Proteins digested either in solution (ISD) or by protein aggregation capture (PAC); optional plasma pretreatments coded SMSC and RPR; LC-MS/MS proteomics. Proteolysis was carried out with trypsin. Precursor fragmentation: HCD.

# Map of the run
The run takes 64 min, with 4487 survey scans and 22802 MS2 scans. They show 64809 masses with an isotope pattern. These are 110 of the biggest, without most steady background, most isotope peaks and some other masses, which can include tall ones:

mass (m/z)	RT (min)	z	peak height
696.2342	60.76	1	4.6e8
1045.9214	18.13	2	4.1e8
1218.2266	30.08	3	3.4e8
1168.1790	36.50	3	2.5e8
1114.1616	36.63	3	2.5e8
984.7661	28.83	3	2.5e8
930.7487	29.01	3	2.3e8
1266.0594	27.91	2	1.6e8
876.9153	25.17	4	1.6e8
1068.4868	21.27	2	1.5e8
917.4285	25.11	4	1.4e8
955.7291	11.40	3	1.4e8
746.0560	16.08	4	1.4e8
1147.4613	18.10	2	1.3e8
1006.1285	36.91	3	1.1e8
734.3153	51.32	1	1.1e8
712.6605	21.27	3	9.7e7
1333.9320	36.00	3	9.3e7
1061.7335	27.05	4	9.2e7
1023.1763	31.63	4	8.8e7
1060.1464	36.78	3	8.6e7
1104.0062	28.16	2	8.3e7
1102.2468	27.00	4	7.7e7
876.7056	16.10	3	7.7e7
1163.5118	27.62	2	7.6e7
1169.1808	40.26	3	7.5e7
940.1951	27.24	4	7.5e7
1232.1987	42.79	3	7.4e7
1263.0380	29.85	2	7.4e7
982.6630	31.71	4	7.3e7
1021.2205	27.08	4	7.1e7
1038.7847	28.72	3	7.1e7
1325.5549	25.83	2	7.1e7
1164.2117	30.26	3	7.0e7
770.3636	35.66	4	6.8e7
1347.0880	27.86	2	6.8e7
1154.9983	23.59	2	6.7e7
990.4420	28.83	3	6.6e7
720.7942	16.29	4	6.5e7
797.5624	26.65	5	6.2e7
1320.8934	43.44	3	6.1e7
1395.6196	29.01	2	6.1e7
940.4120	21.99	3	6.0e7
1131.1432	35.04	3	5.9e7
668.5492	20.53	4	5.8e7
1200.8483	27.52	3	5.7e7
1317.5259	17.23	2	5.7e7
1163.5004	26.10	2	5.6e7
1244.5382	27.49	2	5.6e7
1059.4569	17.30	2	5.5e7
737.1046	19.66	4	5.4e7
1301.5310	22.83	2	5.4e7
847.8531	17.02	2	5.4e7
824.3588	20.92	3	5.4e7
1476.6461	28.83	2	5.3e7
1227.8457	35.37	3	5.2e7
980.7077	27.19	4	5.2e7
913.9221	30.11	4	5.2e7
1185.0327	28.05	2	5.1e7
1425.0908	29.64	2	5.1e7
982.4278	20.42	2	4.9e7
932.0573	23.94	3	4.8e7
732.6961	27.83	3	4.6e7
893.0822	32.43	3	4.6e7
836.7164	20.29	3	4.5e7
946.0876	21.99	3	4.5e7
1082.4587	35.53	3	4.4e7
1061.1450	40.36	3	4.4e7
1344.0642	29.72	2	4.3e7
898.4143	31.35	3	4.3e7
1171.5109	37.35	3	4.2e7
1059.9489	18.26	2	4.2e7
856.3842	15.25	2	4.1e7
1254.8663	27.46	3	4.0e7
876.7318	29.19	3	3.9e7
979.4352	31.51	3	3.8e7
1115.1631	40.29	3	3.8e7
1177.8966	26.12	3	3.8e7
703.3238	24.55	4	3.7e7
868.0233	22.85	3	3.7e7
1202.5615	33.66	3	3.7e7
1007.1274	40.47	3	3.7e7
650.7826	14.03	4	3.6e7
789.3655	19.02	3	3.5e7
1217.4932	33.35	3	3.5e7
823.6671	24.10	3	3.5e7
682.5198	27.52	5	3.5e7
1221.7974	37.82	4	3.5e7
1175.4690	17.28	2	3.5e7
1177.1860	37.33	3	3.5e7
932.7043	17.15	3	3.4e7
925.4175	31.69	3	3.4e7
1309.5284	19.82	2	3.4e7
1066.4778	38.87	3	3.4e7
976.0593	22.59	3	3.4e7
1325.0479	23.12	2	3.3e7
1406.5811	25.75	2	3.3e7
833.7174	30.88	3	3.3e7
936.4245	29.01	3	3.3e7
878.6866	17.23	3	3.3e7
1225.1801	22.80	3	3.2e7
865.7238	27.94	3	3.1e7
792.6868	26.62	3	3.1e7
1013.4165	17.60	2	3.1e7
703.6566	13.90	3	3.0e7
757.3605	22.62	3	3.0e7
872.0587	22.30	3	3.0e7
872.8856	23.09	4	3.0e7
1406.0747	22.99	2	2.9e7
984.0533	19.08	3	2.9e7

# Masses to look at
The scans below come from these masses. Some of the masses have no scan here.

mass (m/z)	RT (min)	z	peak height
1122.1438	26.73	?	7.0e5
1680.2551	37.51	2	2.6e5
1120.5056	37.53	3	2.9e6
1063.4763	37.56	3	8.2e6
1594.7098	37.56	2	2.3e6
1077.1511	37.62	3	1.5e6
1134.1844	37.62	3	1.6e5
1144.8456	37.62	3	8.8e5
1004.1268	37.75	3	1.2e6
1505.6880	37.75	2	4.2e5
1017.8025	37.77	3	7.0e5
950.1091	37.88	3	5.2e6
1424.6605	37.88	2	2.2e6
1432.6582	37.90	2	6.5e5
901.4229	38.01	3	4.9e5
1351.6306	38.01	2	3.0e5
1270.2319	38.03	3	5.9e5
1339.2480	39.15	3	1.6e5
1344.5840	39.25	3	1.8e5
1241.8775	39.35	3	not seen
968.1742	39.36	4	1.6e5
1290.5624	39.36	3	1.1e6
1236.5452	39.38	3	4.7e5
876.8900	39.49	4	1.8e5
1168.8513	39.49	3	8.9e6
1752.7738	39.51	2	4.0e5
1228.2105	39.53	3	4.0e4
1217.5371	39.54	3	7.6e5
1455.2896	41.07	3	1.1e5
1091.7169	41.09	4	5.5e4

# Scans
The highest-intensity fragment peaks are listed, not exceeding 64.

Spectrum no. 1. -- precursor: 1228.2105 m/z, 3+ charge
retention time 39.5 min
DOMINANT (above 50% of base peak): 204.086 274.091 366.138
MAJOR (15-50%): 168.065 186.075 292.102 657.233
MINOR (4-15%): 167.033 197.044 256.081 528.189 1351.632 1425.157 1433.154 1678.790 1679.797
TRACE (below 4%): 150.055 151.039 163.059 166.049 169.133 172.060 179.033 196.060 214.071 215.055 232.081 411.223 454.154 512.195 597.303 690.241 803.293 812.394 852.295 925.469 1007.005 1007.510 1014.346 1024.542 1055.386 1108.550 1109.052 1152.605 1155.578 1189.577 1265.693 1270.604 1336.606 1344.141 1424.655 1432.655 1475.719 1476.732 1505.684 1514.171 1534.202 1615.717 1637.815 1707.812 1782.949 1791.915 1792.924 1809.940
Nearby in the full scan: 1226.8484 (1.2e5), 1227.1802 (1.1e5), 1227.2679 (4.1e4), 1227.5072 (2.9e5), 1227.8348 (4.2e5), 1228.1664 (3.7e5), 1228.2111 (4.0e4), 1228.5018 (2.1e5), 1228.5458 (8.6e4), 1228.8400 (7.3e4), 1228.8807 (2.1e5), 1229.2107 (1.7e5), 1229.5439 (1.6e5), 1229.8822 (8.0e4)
Match: LNDTTLQVLNTWYTK with an N-glycan of about 1873 Da, composition not settled
Match probability: 90%
Not ruled out: none close
Ions assigned: y3 at 411.223; y4 at 597.303; y6 at 812.394; y7 at 925.469; y8 at 1024.542; y9 at 1152.605; y10 at 1265.693; y8-NH3 at 1007.510; ox HexNAc-2H2O at 168.065; ox HexNAc-H2O at 186.075; ox HexNAc at 204.086; ox NeuAc-H2O at 274.091; ox NeuAc at 292.102; ox HexHexNAc at 366.138; ox Hex2HexNAc at 528.189; ox HexHexNAcNeuAc at 657.233; Y1++ at 1007.005; Y2++ at 1108.550; Y3++ at 1189.577; Y4++ at 1270.604; Y5++ at 1351.632; Y0 at 1809.940; Y2++ isotope at 1109.052

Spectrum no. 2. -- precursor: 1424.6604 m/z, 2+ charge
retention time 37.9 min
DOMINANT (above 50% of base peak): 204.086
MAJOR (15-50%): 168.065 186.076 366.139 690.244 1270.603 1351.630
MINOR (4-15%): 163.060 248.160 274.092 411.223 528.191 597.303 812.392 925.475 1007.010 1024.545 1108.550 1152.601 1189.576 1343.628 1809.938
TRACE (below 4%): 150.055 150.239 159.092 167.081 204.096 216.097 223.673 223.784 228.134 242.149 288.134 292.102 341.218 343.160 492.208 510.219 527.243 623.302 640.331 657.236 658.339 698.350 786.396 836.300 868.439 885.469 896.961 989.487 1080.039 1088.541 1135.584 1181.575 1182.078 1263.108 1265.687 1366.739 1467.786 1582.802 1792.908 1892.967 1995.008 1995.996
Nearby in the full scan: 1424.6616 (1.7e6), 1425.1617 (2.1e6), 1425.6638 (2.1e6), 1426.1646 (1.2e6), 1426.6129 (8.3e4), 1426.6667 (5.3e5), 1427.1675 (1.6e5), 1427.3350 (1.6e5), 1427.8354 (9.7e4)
Match: LNDTTLQVLNTWYTK, glycosylated (about 1038 Da of glycan, composition uncertain)
Match probability: 90%
Not ruled out: none close
Ions assigned: y2 at 248.160; y3 at 411.223; y4 at 597.303; y5 at 698.350; y6 at 812.392; y7 at 925.475; y8 at 1024.545; y9 at 1152.601; y10 at 1265.687; y11 at 1366.739; y12 at 1467.786; y13 at 1582.802; b2 at 228.134; b3 at 343.160; b6 at 658.339; b7 at 786.396; b8 at 885.469; y9-NH3 at 1135.584; b5-H2O at 527.243; b6-H2O at 640.331; b8-NH3 at 868.439; ox HexNAc-2H2O at 168.065; ox HexNAc-H2O at 186.076; ox HexNAc at 204.086; ox HexHexNAc at 366.139; ox Hex2HexNAc at 528.191; Y1++ at 1007.010; Y1+Fuc++ at 1080.039; Y2++ at 1108.550; Y2+Fuc++ at 1181.575; Y3++ at 1189.576; Y4++ at 1270.603; Y5++ at 1351.630; Y0 at 1809.938; int(NT) at 216.097; int(LQ) at 242.149; int(TW) at 288.134; int(LQV) at 341.218; W immonium at 159.092; Y2+Fuc++ isotope at 1182.078

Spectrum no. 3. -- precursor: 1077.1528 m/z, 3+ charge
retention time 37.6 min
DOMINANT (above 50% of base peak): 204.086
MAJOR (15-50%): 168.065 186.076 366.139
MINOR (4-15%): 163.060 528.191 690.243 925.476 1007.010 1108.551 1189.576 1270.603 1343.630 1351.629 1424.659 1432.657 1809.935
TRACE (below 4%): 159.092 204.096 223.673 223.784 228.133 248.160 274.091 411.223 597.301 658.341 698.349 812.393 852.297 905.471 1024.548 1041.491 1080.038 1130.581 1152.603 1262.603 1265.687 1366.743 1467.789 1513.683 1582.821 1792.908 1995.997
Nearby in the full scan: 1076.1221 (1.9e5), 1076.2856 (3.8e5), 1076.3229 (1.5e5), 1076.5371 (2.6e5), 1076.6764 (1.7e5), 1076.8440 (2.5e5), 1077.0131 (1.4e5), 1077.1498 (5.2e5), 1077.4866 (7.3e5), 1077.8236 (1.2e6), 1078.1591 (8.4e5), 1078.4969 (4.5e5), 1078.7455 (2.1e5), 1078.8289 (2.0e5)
Match: LNDTTLQVLNTWYTK plus an N-glycan near 1420 Da; its composition is open
Match probability: 90%
Not ruled out: none close
Ions assigned: y2 at 248.160; y3 at 411.223; y4 at 597.301; y5 at 698.349; y6 at 812.393; y7 at 925.476; y8 at 1024.548; y9 at 1152.603; y10 at 1265.687; y11 at 1366.743; y12 at 1467.789; y13 at 1582.821; b2 at 228.133; b6 at 658.341; ox HexNAc-2H2O at 168.065; ox HexNAc-H2O at 186.076; ox HexNAc at 204.086; ox HexHexNAc at 366.139; ox Hex2HexNAc at 528.191; Y0++ at 905.471; Y1++ at 1007.010; Y2++ at 1108.551; Y3++ at 1189.576; Y4++ at 1270.603; Y5++ at 1351.629; Y0 at 1809.935; W immonium at 159.092

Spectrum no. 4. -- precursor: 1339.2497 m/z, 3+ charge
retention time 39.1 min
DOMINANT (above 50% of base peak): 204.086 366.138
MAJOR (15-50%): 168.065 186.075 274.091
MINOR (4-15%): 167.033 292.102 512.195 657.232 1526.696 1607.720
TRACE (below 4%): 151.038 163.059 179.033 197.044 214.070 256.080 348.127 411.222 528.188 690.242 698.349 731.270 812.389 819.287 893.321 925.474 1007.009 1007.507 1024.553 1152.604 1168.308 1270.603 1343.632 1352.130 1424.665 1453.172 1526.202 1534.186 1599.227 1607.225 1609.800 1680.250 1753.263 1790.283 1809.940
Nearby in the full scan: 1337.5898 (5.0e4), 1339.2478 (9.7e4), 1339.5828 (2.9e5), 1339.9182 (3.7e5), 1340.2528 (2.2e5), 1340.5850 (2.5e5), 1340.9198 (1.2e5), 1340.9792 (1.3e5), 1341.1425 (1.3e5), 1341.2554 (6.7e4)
Match: LNDTTLQVLNTWYTK plus an N-glycan near 2206 Da; its composition is open
Match probability: 90%
Not ruled out: none close
Ions assigned: y3 at 411.222; y5 at 698.349; y6 at 812.389; y7 at 925.474; y8 at 1024.553; y9 at 1152.604; y8-NH3 at 1007.507; ox HexNAc-2H2O at 168.065; ox HexNAc-H2O at 186.075; ox HexNAc at 204.086; ox NeuAc-H2O at 274.091; ox NeuAc at 292.102; ox HexHexNAc at 366.138; ox HexHexNAcFuc at 512.195; ox Hex2HexNAc at 528.188; ox HexHexNAcNeuAc at 657.232; Y1++ at 1007.009; Y4++ at 1270.603; Y0 at 1809.940

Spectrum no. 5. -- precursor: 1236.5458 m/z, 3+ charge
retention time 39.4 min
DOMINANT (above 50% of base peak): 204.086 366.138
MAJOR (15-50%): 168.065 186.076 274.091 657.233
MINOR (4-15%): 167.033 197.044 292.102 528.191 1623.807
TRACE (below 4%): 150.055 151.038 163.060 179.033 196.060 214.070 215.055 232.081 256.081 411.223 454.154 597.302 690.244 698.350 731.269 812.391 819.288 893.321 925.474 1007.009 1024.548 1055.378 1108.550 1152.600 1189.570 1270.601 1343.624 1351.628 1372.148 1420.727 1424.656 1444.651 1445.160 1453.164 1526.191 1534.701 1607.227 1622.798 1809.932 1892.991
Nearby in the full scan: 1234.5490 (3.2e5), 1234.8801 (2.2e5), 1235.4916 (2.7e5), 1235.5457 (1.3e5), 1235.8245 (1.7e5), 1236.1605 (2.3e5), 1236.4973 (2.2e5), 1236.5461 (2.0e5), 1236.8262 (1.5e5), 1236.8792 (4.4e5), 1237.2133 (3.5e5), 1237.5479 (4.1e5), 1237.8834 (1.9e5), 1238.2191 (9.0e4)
Match: LNDTTLQVLNTWYTK, glycosylated (about 1898 Da of glycan, composition uncertain)
Match probability: 90%
Not ruled out: none close
Ions assigned: y3 at 411.223; y4 at 597.302; y5 at 698.350; y6 at 812.391; y7 at 925.474; y8 at 1024.548; y9 at 1152.600; ox HexNAc-2H2O at 168.065; ox HexNAc-H2O at 186.076; ox HexNAc at 204.086; ox NeuAc-H2O at 274.091; ox NeuAc at 292.102; ox HexHexNAc at 366.138; ox Hex2HexNAc at 528.191; ox HexHexNAcNeuAc at 657.233; Y1++ at 1007.009; Y2++ at 1108.550; Y3++ at 1189.570; Y4++ at 1270.601; Y5++ at 1351.628; Y0 at 1809.932

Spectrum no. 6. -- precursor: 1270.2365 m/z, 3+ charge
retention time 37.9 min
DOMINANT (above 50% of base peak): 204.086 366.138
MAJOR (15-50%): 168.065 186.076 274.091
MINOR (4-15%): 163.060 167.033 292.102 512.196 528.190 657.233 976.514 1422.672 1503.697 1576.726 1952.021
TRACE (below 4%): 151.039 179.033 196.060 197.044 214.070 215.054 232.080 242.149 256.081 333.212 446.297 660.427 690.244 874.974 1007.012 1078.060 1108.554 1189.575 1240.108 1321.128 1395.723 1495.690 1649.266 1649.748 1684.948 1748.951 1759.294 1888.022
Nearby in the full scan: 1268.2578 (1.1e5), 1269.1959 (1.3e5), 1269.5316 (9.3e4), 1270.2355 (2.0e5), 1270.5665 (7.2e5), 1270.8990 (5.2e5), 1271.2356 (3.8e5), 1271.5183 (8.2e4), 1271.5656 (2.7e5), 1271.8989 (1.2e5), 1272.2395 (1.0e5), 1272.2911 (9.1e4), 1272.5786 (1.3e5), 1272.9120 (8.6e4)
Match: none found

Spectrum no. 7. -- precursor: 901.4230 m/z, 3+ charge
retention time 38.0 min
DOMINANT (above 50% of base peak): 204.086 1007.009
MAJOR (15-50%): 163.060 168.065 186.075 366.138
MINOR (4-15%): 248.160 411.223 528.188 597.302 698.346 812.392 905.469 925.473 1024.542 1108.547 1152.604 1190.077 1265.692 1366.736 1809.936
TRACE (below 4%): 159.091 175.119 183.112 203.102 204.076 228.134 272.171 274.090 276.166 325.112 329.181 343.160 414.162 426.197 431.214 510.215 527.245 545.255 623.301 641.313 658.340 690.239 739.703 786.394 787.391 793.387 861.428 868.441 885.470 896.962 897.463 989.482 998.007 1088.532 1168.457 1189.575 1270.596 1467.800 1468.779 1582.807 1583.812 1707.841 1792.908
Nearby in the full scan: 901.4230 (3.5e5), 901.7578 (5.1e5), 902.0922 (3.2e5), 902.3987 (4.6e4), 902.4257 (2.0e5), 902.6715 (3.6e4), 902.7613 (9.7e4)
Match: LN[Glycan:HexNAc2Hex3]DTTLQVLNTWYTK
Match probability: 90%
Not ruled out: none close
Ions assigned: y2 at 248.160; y3 at 411.223; y4 at 597.302; y5 at 698.346; y6 at 812.392; y7 at 925.473; y8 at 1024.542; y9 at 1152.604; y10 at 1265.692; y11 at 1366.736; y13 at 1582.807; b2 at 228.134; b3 at 343.160; b5 at 545.255; b6 at 658.340; b7 at 786.394; b8 at 885.470; b4-H2O at 426.197; b5-H2O at 527.245; b6-NH3 at 641.313; b8-NH3 at 868.441; ox HexNAc-2H2O at 168.065; ox HexNAc-H2O at 186.075; ox HexNAc at 204.086; ox HexHexNAc at 366.138; ox Hex2HexNAc at 528.188; Y3+++ at 793.387; Y0++ at 905.469; Y1++ at 1007.009; Y2++ at 1108.547; Y3++ at 1189.575; Y4++ at 1270.596; Y0 at 1809.936; int(TT) at 203.102; int(LNT) at 329.181; int(DTTL) at 431.214; W immonium at 159.091; y13 isotope at 1583.812

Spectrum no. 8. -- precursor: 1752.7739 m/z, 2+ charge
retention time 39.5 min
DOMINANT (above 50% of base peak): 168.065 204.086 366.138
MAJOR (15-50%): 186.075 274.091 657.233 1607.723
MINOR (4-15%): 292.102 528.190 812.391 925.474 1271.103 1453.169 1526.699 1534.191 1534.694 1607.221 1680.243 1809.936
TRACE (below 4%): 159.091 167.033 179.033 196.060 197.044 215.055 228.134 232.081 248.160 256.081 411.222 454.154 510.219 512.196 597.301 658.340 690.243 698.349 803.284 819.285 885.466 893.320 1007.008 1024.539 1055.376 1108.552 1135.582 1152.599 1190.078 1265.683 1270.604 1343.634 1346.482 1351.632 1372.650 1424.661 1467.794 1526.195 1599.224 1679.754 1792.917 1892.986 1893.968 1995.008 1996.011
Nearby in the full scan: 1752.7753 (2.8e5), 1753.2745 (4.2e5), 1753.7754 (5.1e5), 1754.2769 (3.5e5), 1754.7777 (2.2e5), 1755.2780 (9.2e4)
Match: LN[Glycan:HexNAc3Hex4Fuc1NeuAc1]DTTLQVLNTWYTK
Match probability: 90%
Not ruled out: none close
Ions assigned: y2 at 248.160; y3 at 411.222; y4 at 597.301; y5 at 698.349; y6 at 812.391; y7 at 925.474; y8 at 1024.539; y9 at 1152.599; y10 at 1265.683; b2 at 228.134; b6 at 658.340; b8 at 885.466; y9-NH3 at 1135.582; ox HexNAc-2H2O at 168.065; ox HexNAc-H2O at 186.075; ox HexNAc at 204.086; ox NeuAc-H2O at 274.091; ox NeuAc at 292.102; ox HexHexNAc at 366.138; ox HexHexNAcFuc at 512.196; ox Hex2HexNAc at 528.190; ox HexHexNAcNeuAc at 657.233; Y1++ at 1007.008; Y2++ at 1108.552; Y4++ at 1270.604; Y5++ at 1351.632; Y0 at 1809.936; W immonium at 159.091; Y4++ isotope at 1271.103

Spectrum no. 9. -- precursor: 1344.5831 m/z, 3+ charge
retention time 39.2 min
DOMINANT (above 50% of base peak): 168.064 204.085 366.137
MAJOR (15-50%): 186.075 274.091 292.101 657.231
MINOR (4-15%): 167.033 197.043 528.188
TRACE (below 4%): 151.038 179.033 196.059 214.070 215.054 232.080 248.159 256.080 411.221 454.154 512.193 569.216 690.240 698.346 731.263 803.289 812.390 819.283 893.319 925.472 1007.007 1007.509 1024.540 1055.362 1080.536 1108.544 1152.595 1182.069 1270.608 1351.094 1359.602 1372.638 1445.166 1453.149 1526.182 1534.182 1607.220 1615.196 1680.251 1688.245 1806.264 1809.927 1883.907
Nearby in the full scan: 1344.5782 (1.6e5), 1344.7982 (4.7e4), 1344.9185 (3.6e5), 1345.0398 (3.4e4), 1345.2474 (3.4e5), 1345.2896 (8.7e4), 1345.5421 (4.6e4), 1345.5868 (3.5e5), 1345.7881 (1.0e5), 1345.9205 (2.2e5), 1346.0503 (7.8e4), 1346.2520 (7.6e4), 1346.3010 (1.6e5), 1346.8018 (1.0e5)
Match: LN[Glycan:HexNAc4Hex6Fuc1NeuAc1]DTTLQVLNTWYTK
Match probability: 90%
Not ruled out: none close
Ions assigned: y2 at 248.159; y3 at 411.221; y5 at 698.346; y6 at 812.390; y7 at 925.472; y8 at 1024.540; y9 at 1152.595; y8-NH3 at 1007.509; ox HexNAc-2H2O at 168.064; ox HexNAc-H2O at 186.075; ox HexNAc at 204.085; ox NeuAc-H2O at 274.091; ox NeuAc at 292.101; ox HexHexNAc at 366.137; ox HexHexNAcFuc at 512.193; ox Hex2HexNAc at 528.188; ox HexHexNAcNeuAc at 657.231; Y1++ at 1007.007; Y2++ at 1108.544; Y4++ at 1270.608; Y0 at 1809.927

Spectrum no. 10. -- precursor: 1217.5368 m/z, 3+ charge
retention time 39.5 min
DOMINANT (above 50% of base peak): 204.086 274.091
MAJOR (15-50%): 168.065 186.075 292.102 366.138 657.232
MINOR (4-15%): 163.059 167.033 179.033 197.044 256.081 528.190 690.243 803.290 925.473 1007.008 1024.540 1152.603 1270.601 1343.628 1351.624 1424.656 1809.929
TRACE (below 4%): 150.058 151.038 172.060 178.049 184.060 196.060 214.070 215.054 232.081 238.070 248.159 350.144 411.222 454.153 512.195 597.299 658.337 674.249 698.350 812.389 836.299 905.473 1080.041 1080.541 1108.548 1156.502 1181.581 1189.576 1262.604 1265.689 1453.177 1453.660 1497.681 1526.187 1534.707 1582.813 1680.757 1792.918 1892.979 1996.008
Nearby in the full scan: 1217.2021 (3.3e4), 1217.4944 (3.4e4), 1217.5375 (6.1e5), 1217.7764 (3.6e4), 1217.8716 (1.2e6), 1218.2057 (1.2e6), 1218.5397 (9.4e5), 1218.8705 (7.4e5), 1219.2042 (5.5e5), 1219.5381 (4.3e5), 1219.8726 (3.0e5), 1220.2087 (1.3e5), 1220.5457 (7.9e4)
Match: LNDTTLQVLNTWYTK, glycosylated (about 1841 Da of glycan, composition uncertain)
Match probability: 90%
Not ruled out: none close
Ions assigned: y2 at 248.159; y3 at 411.222; y4 at 597.299; y5 at 698.350; y6 at 812.389; y7 at 925.473; y8 at 1024.540; y9 at 1152.603; y10 at 1265.689; y13 at 1582.813; b6 at 658.337; ox HexNAc-2H2O at 168.065; ox HexNAc-H2O at 186.075; ox HexNAc at 204.086; ox NeuAc-H2O at 274.091; ox NeuAc at 292.102; ox HexHexNAc at 366.138; ox HexHexNAcFuc at 512.195; ox Hex2HexNAc at 528.190; ox HexHexNAcNeuAc at 657.232; Y0++ at 905.473; Y1++ at 1007.008; Y1+Fuc++ at 1080.041; Y2++ at 1108.548; Y2+Fuc++ at 1181.581; Y3++ at 1189.576; Y4++ at 1270.601; Y5++ at 1351.624; Y0 at 1809.929; Y1+Fuc++ isotope at 1080.541

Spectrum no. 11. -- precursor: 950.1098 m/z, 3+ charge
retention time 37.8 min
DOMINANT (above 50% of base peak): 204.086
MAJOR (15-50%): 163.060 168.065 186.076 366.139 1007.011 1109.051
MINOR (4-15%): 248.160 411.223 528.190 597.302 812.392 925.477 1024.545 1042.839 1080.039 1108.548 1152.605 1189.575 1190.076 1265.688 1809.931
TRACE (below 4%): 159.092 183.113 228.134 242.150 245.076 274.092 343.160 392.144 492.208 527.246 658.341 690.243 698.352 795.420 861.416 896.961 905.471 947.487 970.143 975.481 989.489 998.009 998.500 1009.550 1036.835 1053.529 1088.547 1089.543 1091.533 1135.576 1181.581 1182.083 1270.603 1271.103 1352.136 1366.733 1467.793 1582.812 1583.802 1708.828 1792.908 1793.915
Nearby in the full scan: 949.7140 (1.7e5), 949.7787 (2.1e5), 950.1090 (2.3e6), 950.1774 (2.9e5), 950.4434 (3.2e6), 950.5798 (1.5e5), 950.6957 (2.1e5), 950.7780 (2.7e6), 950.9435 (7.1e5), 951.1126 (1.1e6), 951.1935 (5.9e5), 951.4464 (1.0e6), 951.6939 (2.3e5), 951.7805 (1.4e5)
Match: LN[Glycan:HexNAc2Hex3Fuc1]DTTLQVLNTWYTK
Match probability: 90%
Not ruled out: none close
Ions assigned: y2 at 248.160; y3 at 411.223; y4 at 597.302; y5 at 698.352; y6 at 812.392; y7 at 925.477; y8 at 1024.545; y9 at 1152.605; y10 at 1265.688; y11 at 1366.733; y12 at 1467.793; y13 at 1582.812; b2 at 228.134; b3 at 343.160; b6 at 658.341; y9-NH3 at 1135.576; b5-H2O at 527.246; ox HexNAc-2H2O at 168.065; ox HexNAc-H2O at 186.076; ox HexNAc at 204.086; ox HexHexNAc at 366.139; ox Hex2HexNAc at 528.190; Y0++ at 905.471; Y1++ at 1007.011; Y1+Fuc++ at 1080.039; Y2++ at 1108.548; Y2+Fuc++ at 1181.581; Y3++ at 1189.575; Y4++ at 1270.603; Y0 at 1809.931; int(LQ) at 242.150; W immonium at 159.092; Y2++ isotope at 1109.051; Y2+Fuc++ isotope at 1182.083; Y3++ isotope at 1190.076; Y4++ isotope at 1271.103; y13 isotope at 1583.802

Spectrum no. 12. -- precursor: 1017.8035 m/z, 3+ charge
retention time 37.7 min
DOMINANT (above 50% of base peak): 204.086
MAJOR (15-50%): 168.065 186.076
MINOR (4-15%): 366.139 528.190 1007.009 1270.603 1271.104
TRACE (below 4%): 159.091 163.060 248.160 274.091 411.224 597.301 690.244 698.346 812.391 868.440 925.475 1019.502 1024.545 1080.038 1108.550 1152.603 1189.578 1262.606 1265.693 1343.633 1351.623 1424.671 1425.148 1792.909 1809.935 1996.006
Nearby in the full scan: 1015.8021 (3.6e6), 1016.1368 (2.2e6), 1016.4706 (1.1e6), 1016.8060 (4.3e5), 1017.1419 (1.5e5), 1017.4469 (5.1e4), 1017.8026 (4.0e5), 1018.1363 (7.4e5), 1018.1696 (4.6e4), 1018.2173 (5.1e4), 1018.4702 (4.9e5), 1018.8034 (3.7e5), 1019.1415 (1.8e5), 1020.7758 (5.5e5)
Match: LN[Glycan:HexNAc3Hex3Fuc1]DTTLQVLNTWYTK
Match probability: 90%
Not ruled out: none close
Ions assigned: y2 at 248.160; y3 at 411.224; y4 at 597.301; y5 at 698.346; y6 at 812.391; y7 at 925.475; y8 at 1024.545; y9 at 1152.603; y10 at 1265.693; b8-NH3 at 868.440; ox HexNAc-2H2O at 168.065; ox HexNAc-H2O at 186.076; ox HexNAc at 204.086; ox HexHexNAc at 366.139; ox Hex2HexNAc at 528.190; Y1++ at 1007.009; Y1+Fuc++ at 1080.038; Y2++ at 1108.550; Y3++ at 1189.578; Y4++ at 1270.603; Y5++ at 1351.623; Y0 at 1809.935; W immonium at 159.091; Y4++ isotope at 1271.104

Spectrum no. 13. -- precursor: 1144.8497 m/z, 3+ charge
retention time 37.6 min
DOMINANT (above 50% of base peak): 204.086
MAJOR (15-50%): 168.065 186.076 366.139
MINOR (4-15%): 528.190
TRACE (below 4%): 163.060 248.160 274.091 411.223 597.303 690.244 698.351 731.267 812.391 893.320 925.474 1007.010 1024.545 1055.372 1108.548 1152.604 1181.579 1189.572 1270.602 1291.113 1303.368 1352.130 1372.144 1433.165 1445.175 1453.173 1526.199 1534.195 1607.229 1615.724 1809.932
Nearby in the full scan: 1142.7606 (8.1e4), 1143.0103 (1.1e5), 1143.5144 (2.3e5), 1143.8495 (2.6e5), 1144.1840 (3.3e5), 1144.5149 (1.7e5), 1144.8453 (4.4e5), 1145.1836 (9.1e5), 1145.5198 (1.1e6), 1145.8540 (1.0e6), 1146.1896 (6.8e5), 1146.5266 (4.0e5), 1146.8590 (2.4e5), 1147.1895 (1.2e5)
Match: LN[Glycan:HexNAc4Hex5]DTTLQVLNTWYTK
Match probability: 90%
Not ruled out: none close
Ions assigned: y2 at 248.160; y3 at 411.223; y4 at 597.303; y5 at 698.351; y6 at 812.391; y7 at 925.474; y8 at 1024.545; y9 at 1152.604; ox HexNAc-2H2O at 168.065; ox HexNAc-H2O at 186.076; ox HexNAc at 204.086; ox HexHexNAc at 366.139; ox Hex2HexNAc at 528.190; Y1++ at 1007.010; Y2++ at 1108.548; Y3++ at 1189.572; Y4++ at 1270.602; Y0 at 1809.932

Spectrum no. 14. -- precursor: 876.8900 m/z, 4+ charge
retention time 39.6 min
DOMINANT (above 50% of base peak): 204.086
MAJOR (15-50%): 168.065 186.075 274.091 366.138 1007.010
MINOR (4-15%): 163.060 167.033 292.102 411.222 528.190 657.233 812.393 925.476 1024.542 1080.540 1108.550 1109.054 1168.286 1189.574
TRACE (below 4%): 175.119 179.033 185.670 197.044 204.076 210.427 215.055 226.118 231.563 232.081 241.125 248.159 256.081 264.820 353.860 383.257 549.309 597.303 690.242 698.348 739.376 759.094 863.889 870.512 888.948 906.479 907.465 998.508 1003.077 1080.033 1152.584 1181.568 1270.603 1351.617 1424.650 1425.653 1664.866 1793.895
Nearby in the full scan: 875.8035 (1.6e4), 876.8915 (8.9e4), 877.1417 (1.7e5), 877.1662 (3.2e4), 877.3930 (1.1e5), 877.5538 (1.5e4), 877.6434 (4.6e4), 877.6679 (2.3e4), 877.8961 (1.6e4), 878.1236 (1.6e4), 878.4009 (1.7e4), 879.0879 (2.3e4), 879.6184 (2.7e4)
Match: LN[Glycan:HexNAc3Hex4Fuc1NeuAc1]DTTLQVLNTWYTK
Match probability: 90%
Not ruled out: none close
Ions assigned: y2 at 248.159; y3 at 411.222; y4 at 597.303; y5 at 698.348; y6 at 812.393; y7 at 925.476; y8 at 1024.542; y7-H2O at 907.465; ox HexNAc-2H2O at 168.065; ox HexNAc-H2O at 186.075; ox HexNAc at 204.086; ox NeuAc-H2O at 274.091; ox NeuAc at 292.102; ox HexHexNAc at 366.138; ox Hex2HexNAc at 528.190; ox HexHexNAcNeuAc at 657.233; Y1++ at 1007.010; Y1+Fuc++ at 1080.033; Y2++ at 1108.550; Y2+Fuc++ at 1181.568; Y3++ at 1189.574; Y4++ at 1270.603; Y5++ at 1351.617; Y1+Fuc++ isotope at 1080.540; Y2++ isotope at 1109.054

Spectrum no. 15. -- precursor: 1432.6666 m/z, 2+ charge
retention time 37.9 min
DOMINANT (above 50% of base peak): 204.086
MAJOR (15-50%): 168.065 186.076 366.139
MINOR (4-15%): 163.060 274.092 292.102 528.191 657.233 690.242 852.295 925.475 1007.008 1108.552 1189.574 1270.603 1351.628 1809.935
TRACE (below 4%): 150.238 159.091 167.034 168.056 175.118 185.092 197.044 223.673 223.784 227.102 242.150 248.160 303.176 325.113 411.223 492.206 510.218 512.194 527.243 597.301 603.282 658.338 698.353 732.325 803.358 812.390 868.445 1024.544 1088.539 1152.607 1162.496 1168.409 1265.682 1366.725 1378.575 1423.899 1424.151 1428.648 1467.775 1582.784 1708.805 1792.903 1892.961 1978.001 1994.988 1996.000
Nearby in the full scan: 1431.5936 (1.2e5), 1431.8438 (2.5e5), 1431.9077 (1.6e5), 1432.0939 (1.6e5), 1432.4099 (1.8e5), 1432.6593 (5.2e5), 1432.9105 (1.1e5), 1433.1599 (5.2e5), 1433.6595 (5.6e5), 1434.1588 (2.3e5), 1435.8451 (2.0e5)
Match: LNDTTLQVLNTWYTK carrying about 1054 Da of N-glycan of unsettled composition
Match probability: 90%
Not ruled out: none close
Ions assigned: y2 at 248.160; y3 at 411.223; y4 at 597.301; y5 at 698.353; y6 at 812.390; y7 at 925.475; y8 at 1024.544; y9 at 1152.607; y10 at 1265.682; y11 at 1366.725; y12 at 1467.775; b6 at 658.338; b5-H2O at 527.243; b8-NH3 at 868.445; ox HexNAc-2H2O at 168.065; ox HexNAc-H2O at 186.076; ox HexNAc at 204.086; ox HexHexNAc at 366.139; ox Hex2HexNAc at 528.191; Y1++ at 1007.008; Y2++ at 1108.552; Y3++ at 1189.574; Y4++ at 1270.603; Y5++ at 1351.628; Y0 at 1809.935; int(LQ) at 242.150; W immonium at 159.091

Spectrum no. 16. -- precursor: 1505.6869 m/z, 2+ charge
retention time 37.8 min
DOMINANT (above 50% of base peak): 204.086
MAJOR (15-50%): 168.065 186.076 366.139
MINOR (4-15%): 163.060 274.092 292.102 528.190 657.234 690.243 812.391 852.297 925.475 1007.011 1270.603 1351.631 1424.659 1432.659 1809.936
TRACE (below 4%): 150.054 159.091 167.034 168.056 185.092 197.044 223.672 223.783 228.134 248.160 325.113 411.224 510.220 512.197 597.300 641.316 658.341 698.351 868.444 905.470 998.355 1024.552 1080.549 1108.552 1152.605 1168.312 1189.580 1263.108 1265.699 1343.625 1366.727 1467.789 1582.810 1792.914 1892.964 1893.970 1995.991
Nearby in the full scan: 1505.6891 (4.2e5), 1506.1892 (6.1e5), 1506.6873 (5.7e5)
Match: LNDTTLQVLNTWYTK, glycosylated (about 1200 Da of glycan, composition uncertain)
Match probability: 90%
Not ruled out: none close
Ions assigned: y2 at 248.160; y3 at 411.224; y4 at 597.300; y5 at 698.351; y6 at 812.391; y7 at 925.475; y8 at 1024.552; y9 at 1152.605; y10 at 1265.699; y11 at 1366.727; y12 at 1467.789; y13 at 1582.810; b2 at 228.134; b6 at 658.341; b6-NH3 at 641.316; b8-NH3 at 868.444; ox HexNAc-2H2O at 168.065; ox HexNAc-H2O at 186.076; ox HexNAc at 204.086; ox HexHexNAc at 366.139; ox HexHexNAcFuc at 512.197; ox Hex2HexNAc at 528.190; Y0++ at 905.470; Y1++ at 1007.011; Y2++ at 1108.552; Y3++ at 1189.580; Y4++ at 1270.603; Y5++ at 1351.631; Y0 at 1809.936; W immonium at 159.091

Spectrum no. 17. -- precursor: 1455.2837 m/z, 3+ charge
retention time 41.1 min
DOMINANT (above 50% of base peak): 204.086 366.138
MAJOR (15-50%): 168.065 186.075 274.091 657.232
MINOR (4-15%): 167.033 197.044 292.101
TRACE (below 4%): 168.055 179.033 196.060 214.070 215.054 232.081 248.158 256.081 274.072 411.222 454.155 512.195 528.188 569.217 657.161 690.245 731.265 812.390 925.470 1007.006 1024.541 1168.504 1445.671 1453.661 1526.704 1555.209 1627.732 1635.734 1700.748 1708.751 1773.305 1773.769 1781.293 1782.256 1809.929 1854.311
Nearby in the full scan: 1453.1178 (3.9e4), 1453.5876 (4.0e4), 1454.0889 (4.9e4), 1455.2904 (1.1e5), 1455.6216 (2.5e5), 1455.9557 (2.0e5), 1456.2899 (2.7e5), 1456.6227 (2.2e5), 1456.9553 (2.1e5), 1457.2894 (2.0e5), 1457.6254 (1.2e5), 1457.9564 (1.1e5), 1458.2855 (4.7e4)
Match: LN[Glycan:HexNAc5Hex5Fuc1NeuAc2]DTTLQVLNTWYTK
Match probability: 90%
Not ruled out: none close
Ions assigned: y2 at 248.158; y3 at 411.222; y6 at 812.390; y7 at 925.470; y8 at 1024.541; ox HexNAc-2H2O at 168.065; ox HexNAc-H2O at 186.075; ox HexNAc at 204.086; ox NeuAc-H2O at 274.091; ox NeuAc at 292.101; ox HexHexNAc at 366.138; ox HexHexNAcFuc at 512.195; ox Hex2HexNAc at 528.188; ox HexHexNAcNeuAc at 657.232; Y1++ at 1007.006; Y0 at 1809.929

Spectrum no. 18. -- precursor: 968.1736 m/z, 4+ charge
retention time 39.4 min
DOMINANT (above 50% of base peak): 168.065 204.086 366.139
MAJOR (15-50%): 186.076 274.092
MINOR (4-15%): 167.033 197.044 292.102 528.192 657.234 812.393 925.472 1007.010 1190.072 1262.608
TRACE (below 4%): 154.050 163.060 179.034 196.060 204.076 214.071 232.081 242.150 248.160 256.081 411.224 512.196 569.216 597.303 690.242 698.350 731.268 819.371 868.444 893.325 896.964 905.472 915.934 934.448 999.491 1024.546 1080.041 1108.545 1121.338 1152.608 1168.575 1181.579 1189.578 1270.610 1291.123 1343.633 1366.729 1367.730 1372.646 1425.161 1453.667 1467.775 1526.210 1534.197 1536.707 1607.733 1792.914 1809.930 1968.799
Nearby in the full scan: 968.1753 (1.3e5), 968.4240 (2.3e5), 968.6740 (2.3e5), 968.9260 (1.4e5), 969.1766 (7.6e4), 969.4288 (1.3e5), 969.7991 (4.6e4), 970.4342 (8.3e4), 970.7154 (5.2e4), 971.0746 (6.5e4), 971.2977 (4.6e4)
Match: LN[Glycan:HexNAc4Hex5Fuc1NeuAc1]DTTLQVLNTWYTK
Match probability: 90%
Not ruled out: none close
Ions assigned: y2 at 248.160; y3 at 411.224; y4 at 597.303; y5 at 698.350; y6 at 812.393; y7 at 925.472; y8 at 1024.546; y9 at 1152.608; y11 at 1366.729; y12 at 1467.775; b8-NH3 at 868.444; ox HexNAc-2H2O at 168.065; ox HexNAc-H2O at 186.076; ox HexNAc at 204.086; ox NeuAc-H2O at 274.092; ox NeuAc at 292.102; ox HexHexNAc at 366.139; ox HexHexNAcFuc at 512.196; ox Hex2HexNAc at 528.192; ox HexHexNAcNeuAc at 657.234; Y0++ at 905.472; Y1++ at 1007.010; Y1+Fuc++ at 1080.041; Y2++ at 1108.545; Y2+Fuc++ at 1181.579; Y3++ at 1189.578; Y4++ at 1270.610; Y0 at 1809.930; int(LQ) at 242.150; Y3++ isotope at 1190.072; y11 isotope at 1367.730

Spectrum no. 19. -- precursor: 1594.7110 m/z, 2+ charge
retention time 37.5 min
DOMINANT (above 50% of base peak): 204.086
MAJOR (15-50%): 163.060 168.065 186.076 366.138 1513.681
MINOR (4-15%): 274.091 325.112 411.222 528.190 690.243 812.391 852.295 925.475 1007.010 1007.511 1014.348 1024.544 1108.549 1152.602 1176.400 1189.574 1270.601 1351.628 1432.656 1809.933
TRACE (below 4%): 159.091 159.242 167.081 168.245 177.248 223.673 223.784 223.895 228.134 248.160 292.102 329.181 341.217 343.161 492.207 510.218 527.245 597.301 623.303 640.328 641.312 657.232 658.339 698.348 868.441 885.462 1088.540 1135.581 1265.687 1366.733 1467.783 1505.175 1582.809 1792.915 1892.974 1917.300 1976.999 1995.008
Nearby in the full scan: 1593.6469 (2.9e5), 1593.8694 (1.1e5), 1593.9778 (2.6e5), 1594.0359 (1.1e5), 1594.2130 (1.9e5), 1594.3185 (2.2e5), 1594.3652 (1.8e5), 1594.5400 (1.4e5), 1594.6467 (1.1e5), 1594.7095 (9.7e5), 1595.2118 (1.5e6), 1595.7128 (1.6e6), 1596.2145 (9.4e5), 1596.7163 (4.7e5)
Match: LNDTTLQVLNTWYTK with an N-glycan of about 1378 Da, composition not settled
Match probability: 90%
Not ruled out: none close
Ions assigned: y2 at 248.160; y3 at 411.222; y4 at 597.301; y5 at 698.348; y6 at 812.391; y7 at 925.475; y8 at 1024.544; y9 at 1152.602; y10 at 1265.687; y11 at 1366.733; y12 at 1467.783; y13 at 1582.809; b2 at 228.134; b3 at 343.161; b6 at 658.339; b8 at 885.462; y8-NH3 at 1007.511; y9-NH3 at 1135.581; b5-H2O at 527.245; b6-H2O at 640.328; b6-NH3 at 641.312; b8-NH3 at 868.441; ox HexNAc-2H2O at 168.065; ox HexNAc-H2O at 186.076; ox HexNAc at 204.086; ox HexHexNAc at 366.138; ox Hex2HexNAc at 528.190; Y1++ at 1007.010; Y2++ at 1108.549; Y3++ at 1189.574; Y4++ at 1270.601; Y5++ at 1351.628; Y0 at 1809.933; int(LNT) at 329.181; int(LQV) at 341.217; W immonium at 159.091

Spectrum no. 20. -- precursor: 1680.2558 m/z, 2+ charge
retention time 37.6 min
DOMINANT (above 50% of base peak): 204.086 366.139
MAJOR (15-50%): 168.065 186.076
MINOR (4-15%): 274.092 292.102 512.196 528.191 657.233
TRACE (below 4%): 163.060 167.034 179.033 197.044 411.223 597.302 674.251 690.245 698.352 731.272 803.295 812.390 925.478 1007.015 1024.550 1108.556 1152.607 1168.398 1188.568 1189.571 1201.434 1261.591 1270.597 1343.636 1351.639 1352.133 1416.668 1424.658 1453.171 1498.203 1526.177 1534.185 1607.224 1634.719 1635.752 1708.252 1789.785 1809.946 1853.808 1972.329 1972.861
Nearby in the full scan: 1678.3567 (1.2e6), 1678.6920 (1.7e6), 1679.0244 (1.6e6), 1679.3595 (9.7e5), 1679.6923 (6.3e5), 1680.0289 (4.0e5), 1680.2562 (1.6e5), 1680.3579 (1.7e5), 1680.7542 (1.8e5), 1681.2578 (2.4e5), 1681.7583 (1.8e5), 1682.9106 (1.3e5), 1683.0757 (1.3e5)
Match: LNDTTLQVLNTWYTK with an N-glycan of about 1550 Da, composition not settled
Match probability: 90%
Not ruled out: none close
Ions assigned: y3 at 411.223; y4 at 597.302; y5 at 698.352; y6 at 812.390; y7 at 925.478; y8 at 1024.550; y9 at 1152.607; ox HexNAc-2H2O at 168.065; ox HexNAc-H2O at 186.076; ox HexNAc at 204.086; ox HexHexNAc at 366.139; ox HexHexNAcFuc at 512.196; ox Hex2HexNAc at 528.191; Y1++ at 1007.015; Y2++ at 1108.556; Y3++ at 1189.571; Y4++ at 1270.597; Y5++ at 1351.639; Y0 at 1809.946; Y5++ isotope at 1352.133

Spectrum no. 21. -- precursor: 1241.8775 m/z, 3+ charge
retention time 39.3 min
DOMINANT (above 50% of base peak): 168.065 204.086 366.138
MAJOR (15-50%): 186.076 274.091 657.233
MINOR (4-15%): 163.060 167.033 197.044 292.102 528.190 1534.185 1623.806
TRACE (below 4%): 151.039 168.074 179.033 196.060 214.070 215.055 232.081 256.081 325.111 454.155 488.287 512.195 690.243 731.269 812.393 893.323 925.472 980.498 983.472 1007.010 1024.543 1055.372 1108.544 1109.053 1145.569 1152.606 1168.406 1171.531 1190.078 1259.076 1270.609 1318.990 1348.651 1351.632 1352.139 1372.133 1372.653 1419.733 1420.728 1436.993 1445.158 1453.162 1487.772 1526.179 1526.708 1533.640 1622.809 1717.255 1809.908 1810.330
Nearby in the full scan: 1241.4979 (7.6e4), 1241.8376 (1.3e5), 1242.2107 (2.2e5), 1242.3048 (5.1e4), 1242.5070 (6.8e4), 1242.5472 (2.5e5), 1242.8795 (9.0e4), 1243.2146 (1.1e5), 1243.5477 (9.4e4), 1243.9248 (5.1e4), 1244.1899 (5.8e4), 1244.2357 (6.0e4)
Match: LNDTTLQVLNTWYTK plus an N-glycan near 1914 Da; its composition is open
Match probability: 90%
Not ruled out: none close
Ions assigned: y6 at 812.393; y7 at 925.472; y8 at 1024.543; y9 at 1152.606; ox HexNAc-2H2O at 168.065; ox HexNAc-H2O at 186.076; ox HexNAc at 204.086; ox NeuAc-H2O at 274.091; ox NeuAc at 292.102; ox HexHexNAc at 366.138; ox Hex2HexNAc at 528.190; ox HexHexNAcNeuAc at 657.233; Y1++ at 1007.010; Y2++ at 1108.544; Y4++ at 1270.609; Y5++ at 1351.632; Y0 at 1809.908; Y2++ isotope at 1109.053; Y5++ isotope at 1352.139

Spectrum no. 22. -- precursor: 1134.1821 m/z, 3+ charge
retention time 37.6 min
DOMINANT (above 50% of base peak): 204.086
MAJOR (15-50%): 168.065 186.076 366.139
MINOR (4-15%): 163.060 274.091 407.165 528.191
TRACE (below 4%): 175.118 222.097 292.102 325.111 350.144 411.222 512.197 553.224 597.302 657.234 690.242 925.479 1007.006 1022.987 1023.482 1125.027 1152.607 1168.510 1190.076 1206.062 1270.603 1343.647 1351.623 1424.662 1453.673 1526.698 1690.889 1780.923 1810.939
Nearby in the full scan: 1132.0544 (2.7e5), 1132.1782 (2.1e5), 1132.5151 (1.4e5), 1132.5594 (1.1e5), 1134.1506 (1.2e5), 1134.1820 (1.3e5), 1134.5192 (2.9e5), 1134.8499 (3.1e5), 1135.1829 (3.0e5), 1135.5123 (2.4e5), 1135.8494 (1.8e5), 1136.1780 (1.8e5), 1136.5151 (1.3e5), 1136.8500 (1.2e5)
Match: LNDTTLQVLNTWYTK carrying about 1591 Da of N-glycan of unsettled composition
Match probability: 90%
Not ruled out: none close
Ions assigned: y3 at 411.222; y4 at 597.302; y7 at 925.479; y9 at 1152.607; ox HexNAc-2H2O at 168.065; ox HexNAc-H2O at 186.076; ox HexNAc at 204.086; ox HexHexNAc at 366.139; ox HexHexNAcFuc at 512.197; ox Hex2HexNAc at 528.191; Y1++ at 1007.006; Y4++ at 1270.603; Y5++ at 1351.623

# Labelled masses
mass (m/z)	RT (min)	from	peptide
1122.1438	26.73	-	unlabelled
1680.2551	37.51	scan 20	LNDTTLQVLNTWYTK plus an N-glycan near 1550 Da; its composition is open
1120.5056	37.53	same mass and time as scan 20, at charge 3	LNDTTLQVLNTWYTK plus an N-glycan near 1550 Da; its composition is open
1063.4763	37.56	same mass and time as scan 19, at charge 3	LNDTTLQVLNTWYTK carrying about 1378 Da of N-glycan of unsettled composition
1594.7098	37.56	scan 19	LNDTTLQVLNTWYTK with an N-glycan of about 1378 Da, composition not settled
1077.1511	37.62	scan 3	LNDTTLQVLNTWYTK with an N-glycan of about 1420 Da, composition not settled
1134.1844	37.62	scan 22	LNDTTLQVLNTWYTK, glycosylated (about 1591 Da of glycan, composition uncertain)
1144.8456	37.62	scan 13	LN[Glycan:HexNAc4Hex5]DTTLQVLNTWYTK
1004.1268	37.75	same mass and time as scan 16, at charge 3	LNDTTLQVLNTWYTK carrying about 1200 Da of N-glycan of unsettled composition
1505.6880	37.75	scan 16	LNDTTLQVLNTWYTK carrying about 1200 Da of N-glycan of unsettled composition
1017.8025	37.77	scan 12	LN[Glycan:HexNAc3Hex3Fuc1]DTTLQVLNTWYTK
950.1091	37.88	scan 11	LN[Glycan:HexNAc2Hex3Fuc1]DTTLQVLNTWYTK
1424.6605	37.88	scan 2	LNDTTLQVLNTWYTK, glycosylated (about 1038 Da of glycan, composition uncertain)
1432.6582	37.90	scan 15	LNDTTLQVLNTWYTK carrying about 1054 Da of N-glycan of unsettled composition
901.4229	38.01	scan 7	LN[Glycan:HexNAc2Hex3]DTTLQVLNTWYTK
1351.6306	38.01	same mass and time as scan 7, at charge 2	LN[Glycan:HexNAc2Hex3]DTTLQVLNTWYTK
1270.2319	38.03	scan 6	unlabelled
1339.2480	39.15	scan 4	LNDTTLQVLNTWYTK with an N-glycan of about 2206 Da, composition not settled
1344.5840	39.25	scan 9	LN[Glycan:HexNAc4Hex6Fuc1NeuAc1]DTTLQVLNTWYTK
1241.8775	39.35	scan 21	LNDTTLQVLNTWYTK with an N-glycan of about 1914 Da, composition not settled
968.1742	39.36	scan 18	LN[Glycan:HexNAc4Hex5Fuc1NeuAc1]DTTLQVLNTWYTK
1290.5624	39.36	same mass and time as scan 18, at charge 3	LN[Glycan:HexNAc4Hex5Fuc1NeuAc1]DTTLQVLNTWYTK
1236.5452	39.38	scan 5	LNDTTLQVLNTWYTK with an N-glycan of about 1898 Da, composition not settled
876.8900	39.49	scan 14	LN[Glycan:HexNAc3Hex4Fuc1NeuAc1]DTTLQVLNTWYTK
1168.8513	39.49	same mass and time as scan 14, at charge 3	LN[Glycan:HexNAc3Hex4Fuc1NeuAc1]DTTLQVLNTWYTK
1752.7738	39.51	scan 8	LN[Glycan:HexNAc3Hex4Fuc1NeuAc1]DTTLQVLNTWYTK
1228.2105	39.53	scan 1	LNDTTLQVLNTWYTK plus an N-glycan near 1873 Da; its composition is open
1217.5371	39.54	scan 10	LNDTTLQVLNTWYTK plus an N-glycan near 1841 Da; its composition is open
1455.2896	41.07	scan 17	LN[Glycan:HexNAc5Hex5Fuc1NeuAc2]DTTLQVLNTWYTK
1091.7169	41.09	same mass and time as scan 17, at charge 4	LN[Glycan:HexNAc5Hex5Fuc1NeuAc2]DTTLQVLNTWYTK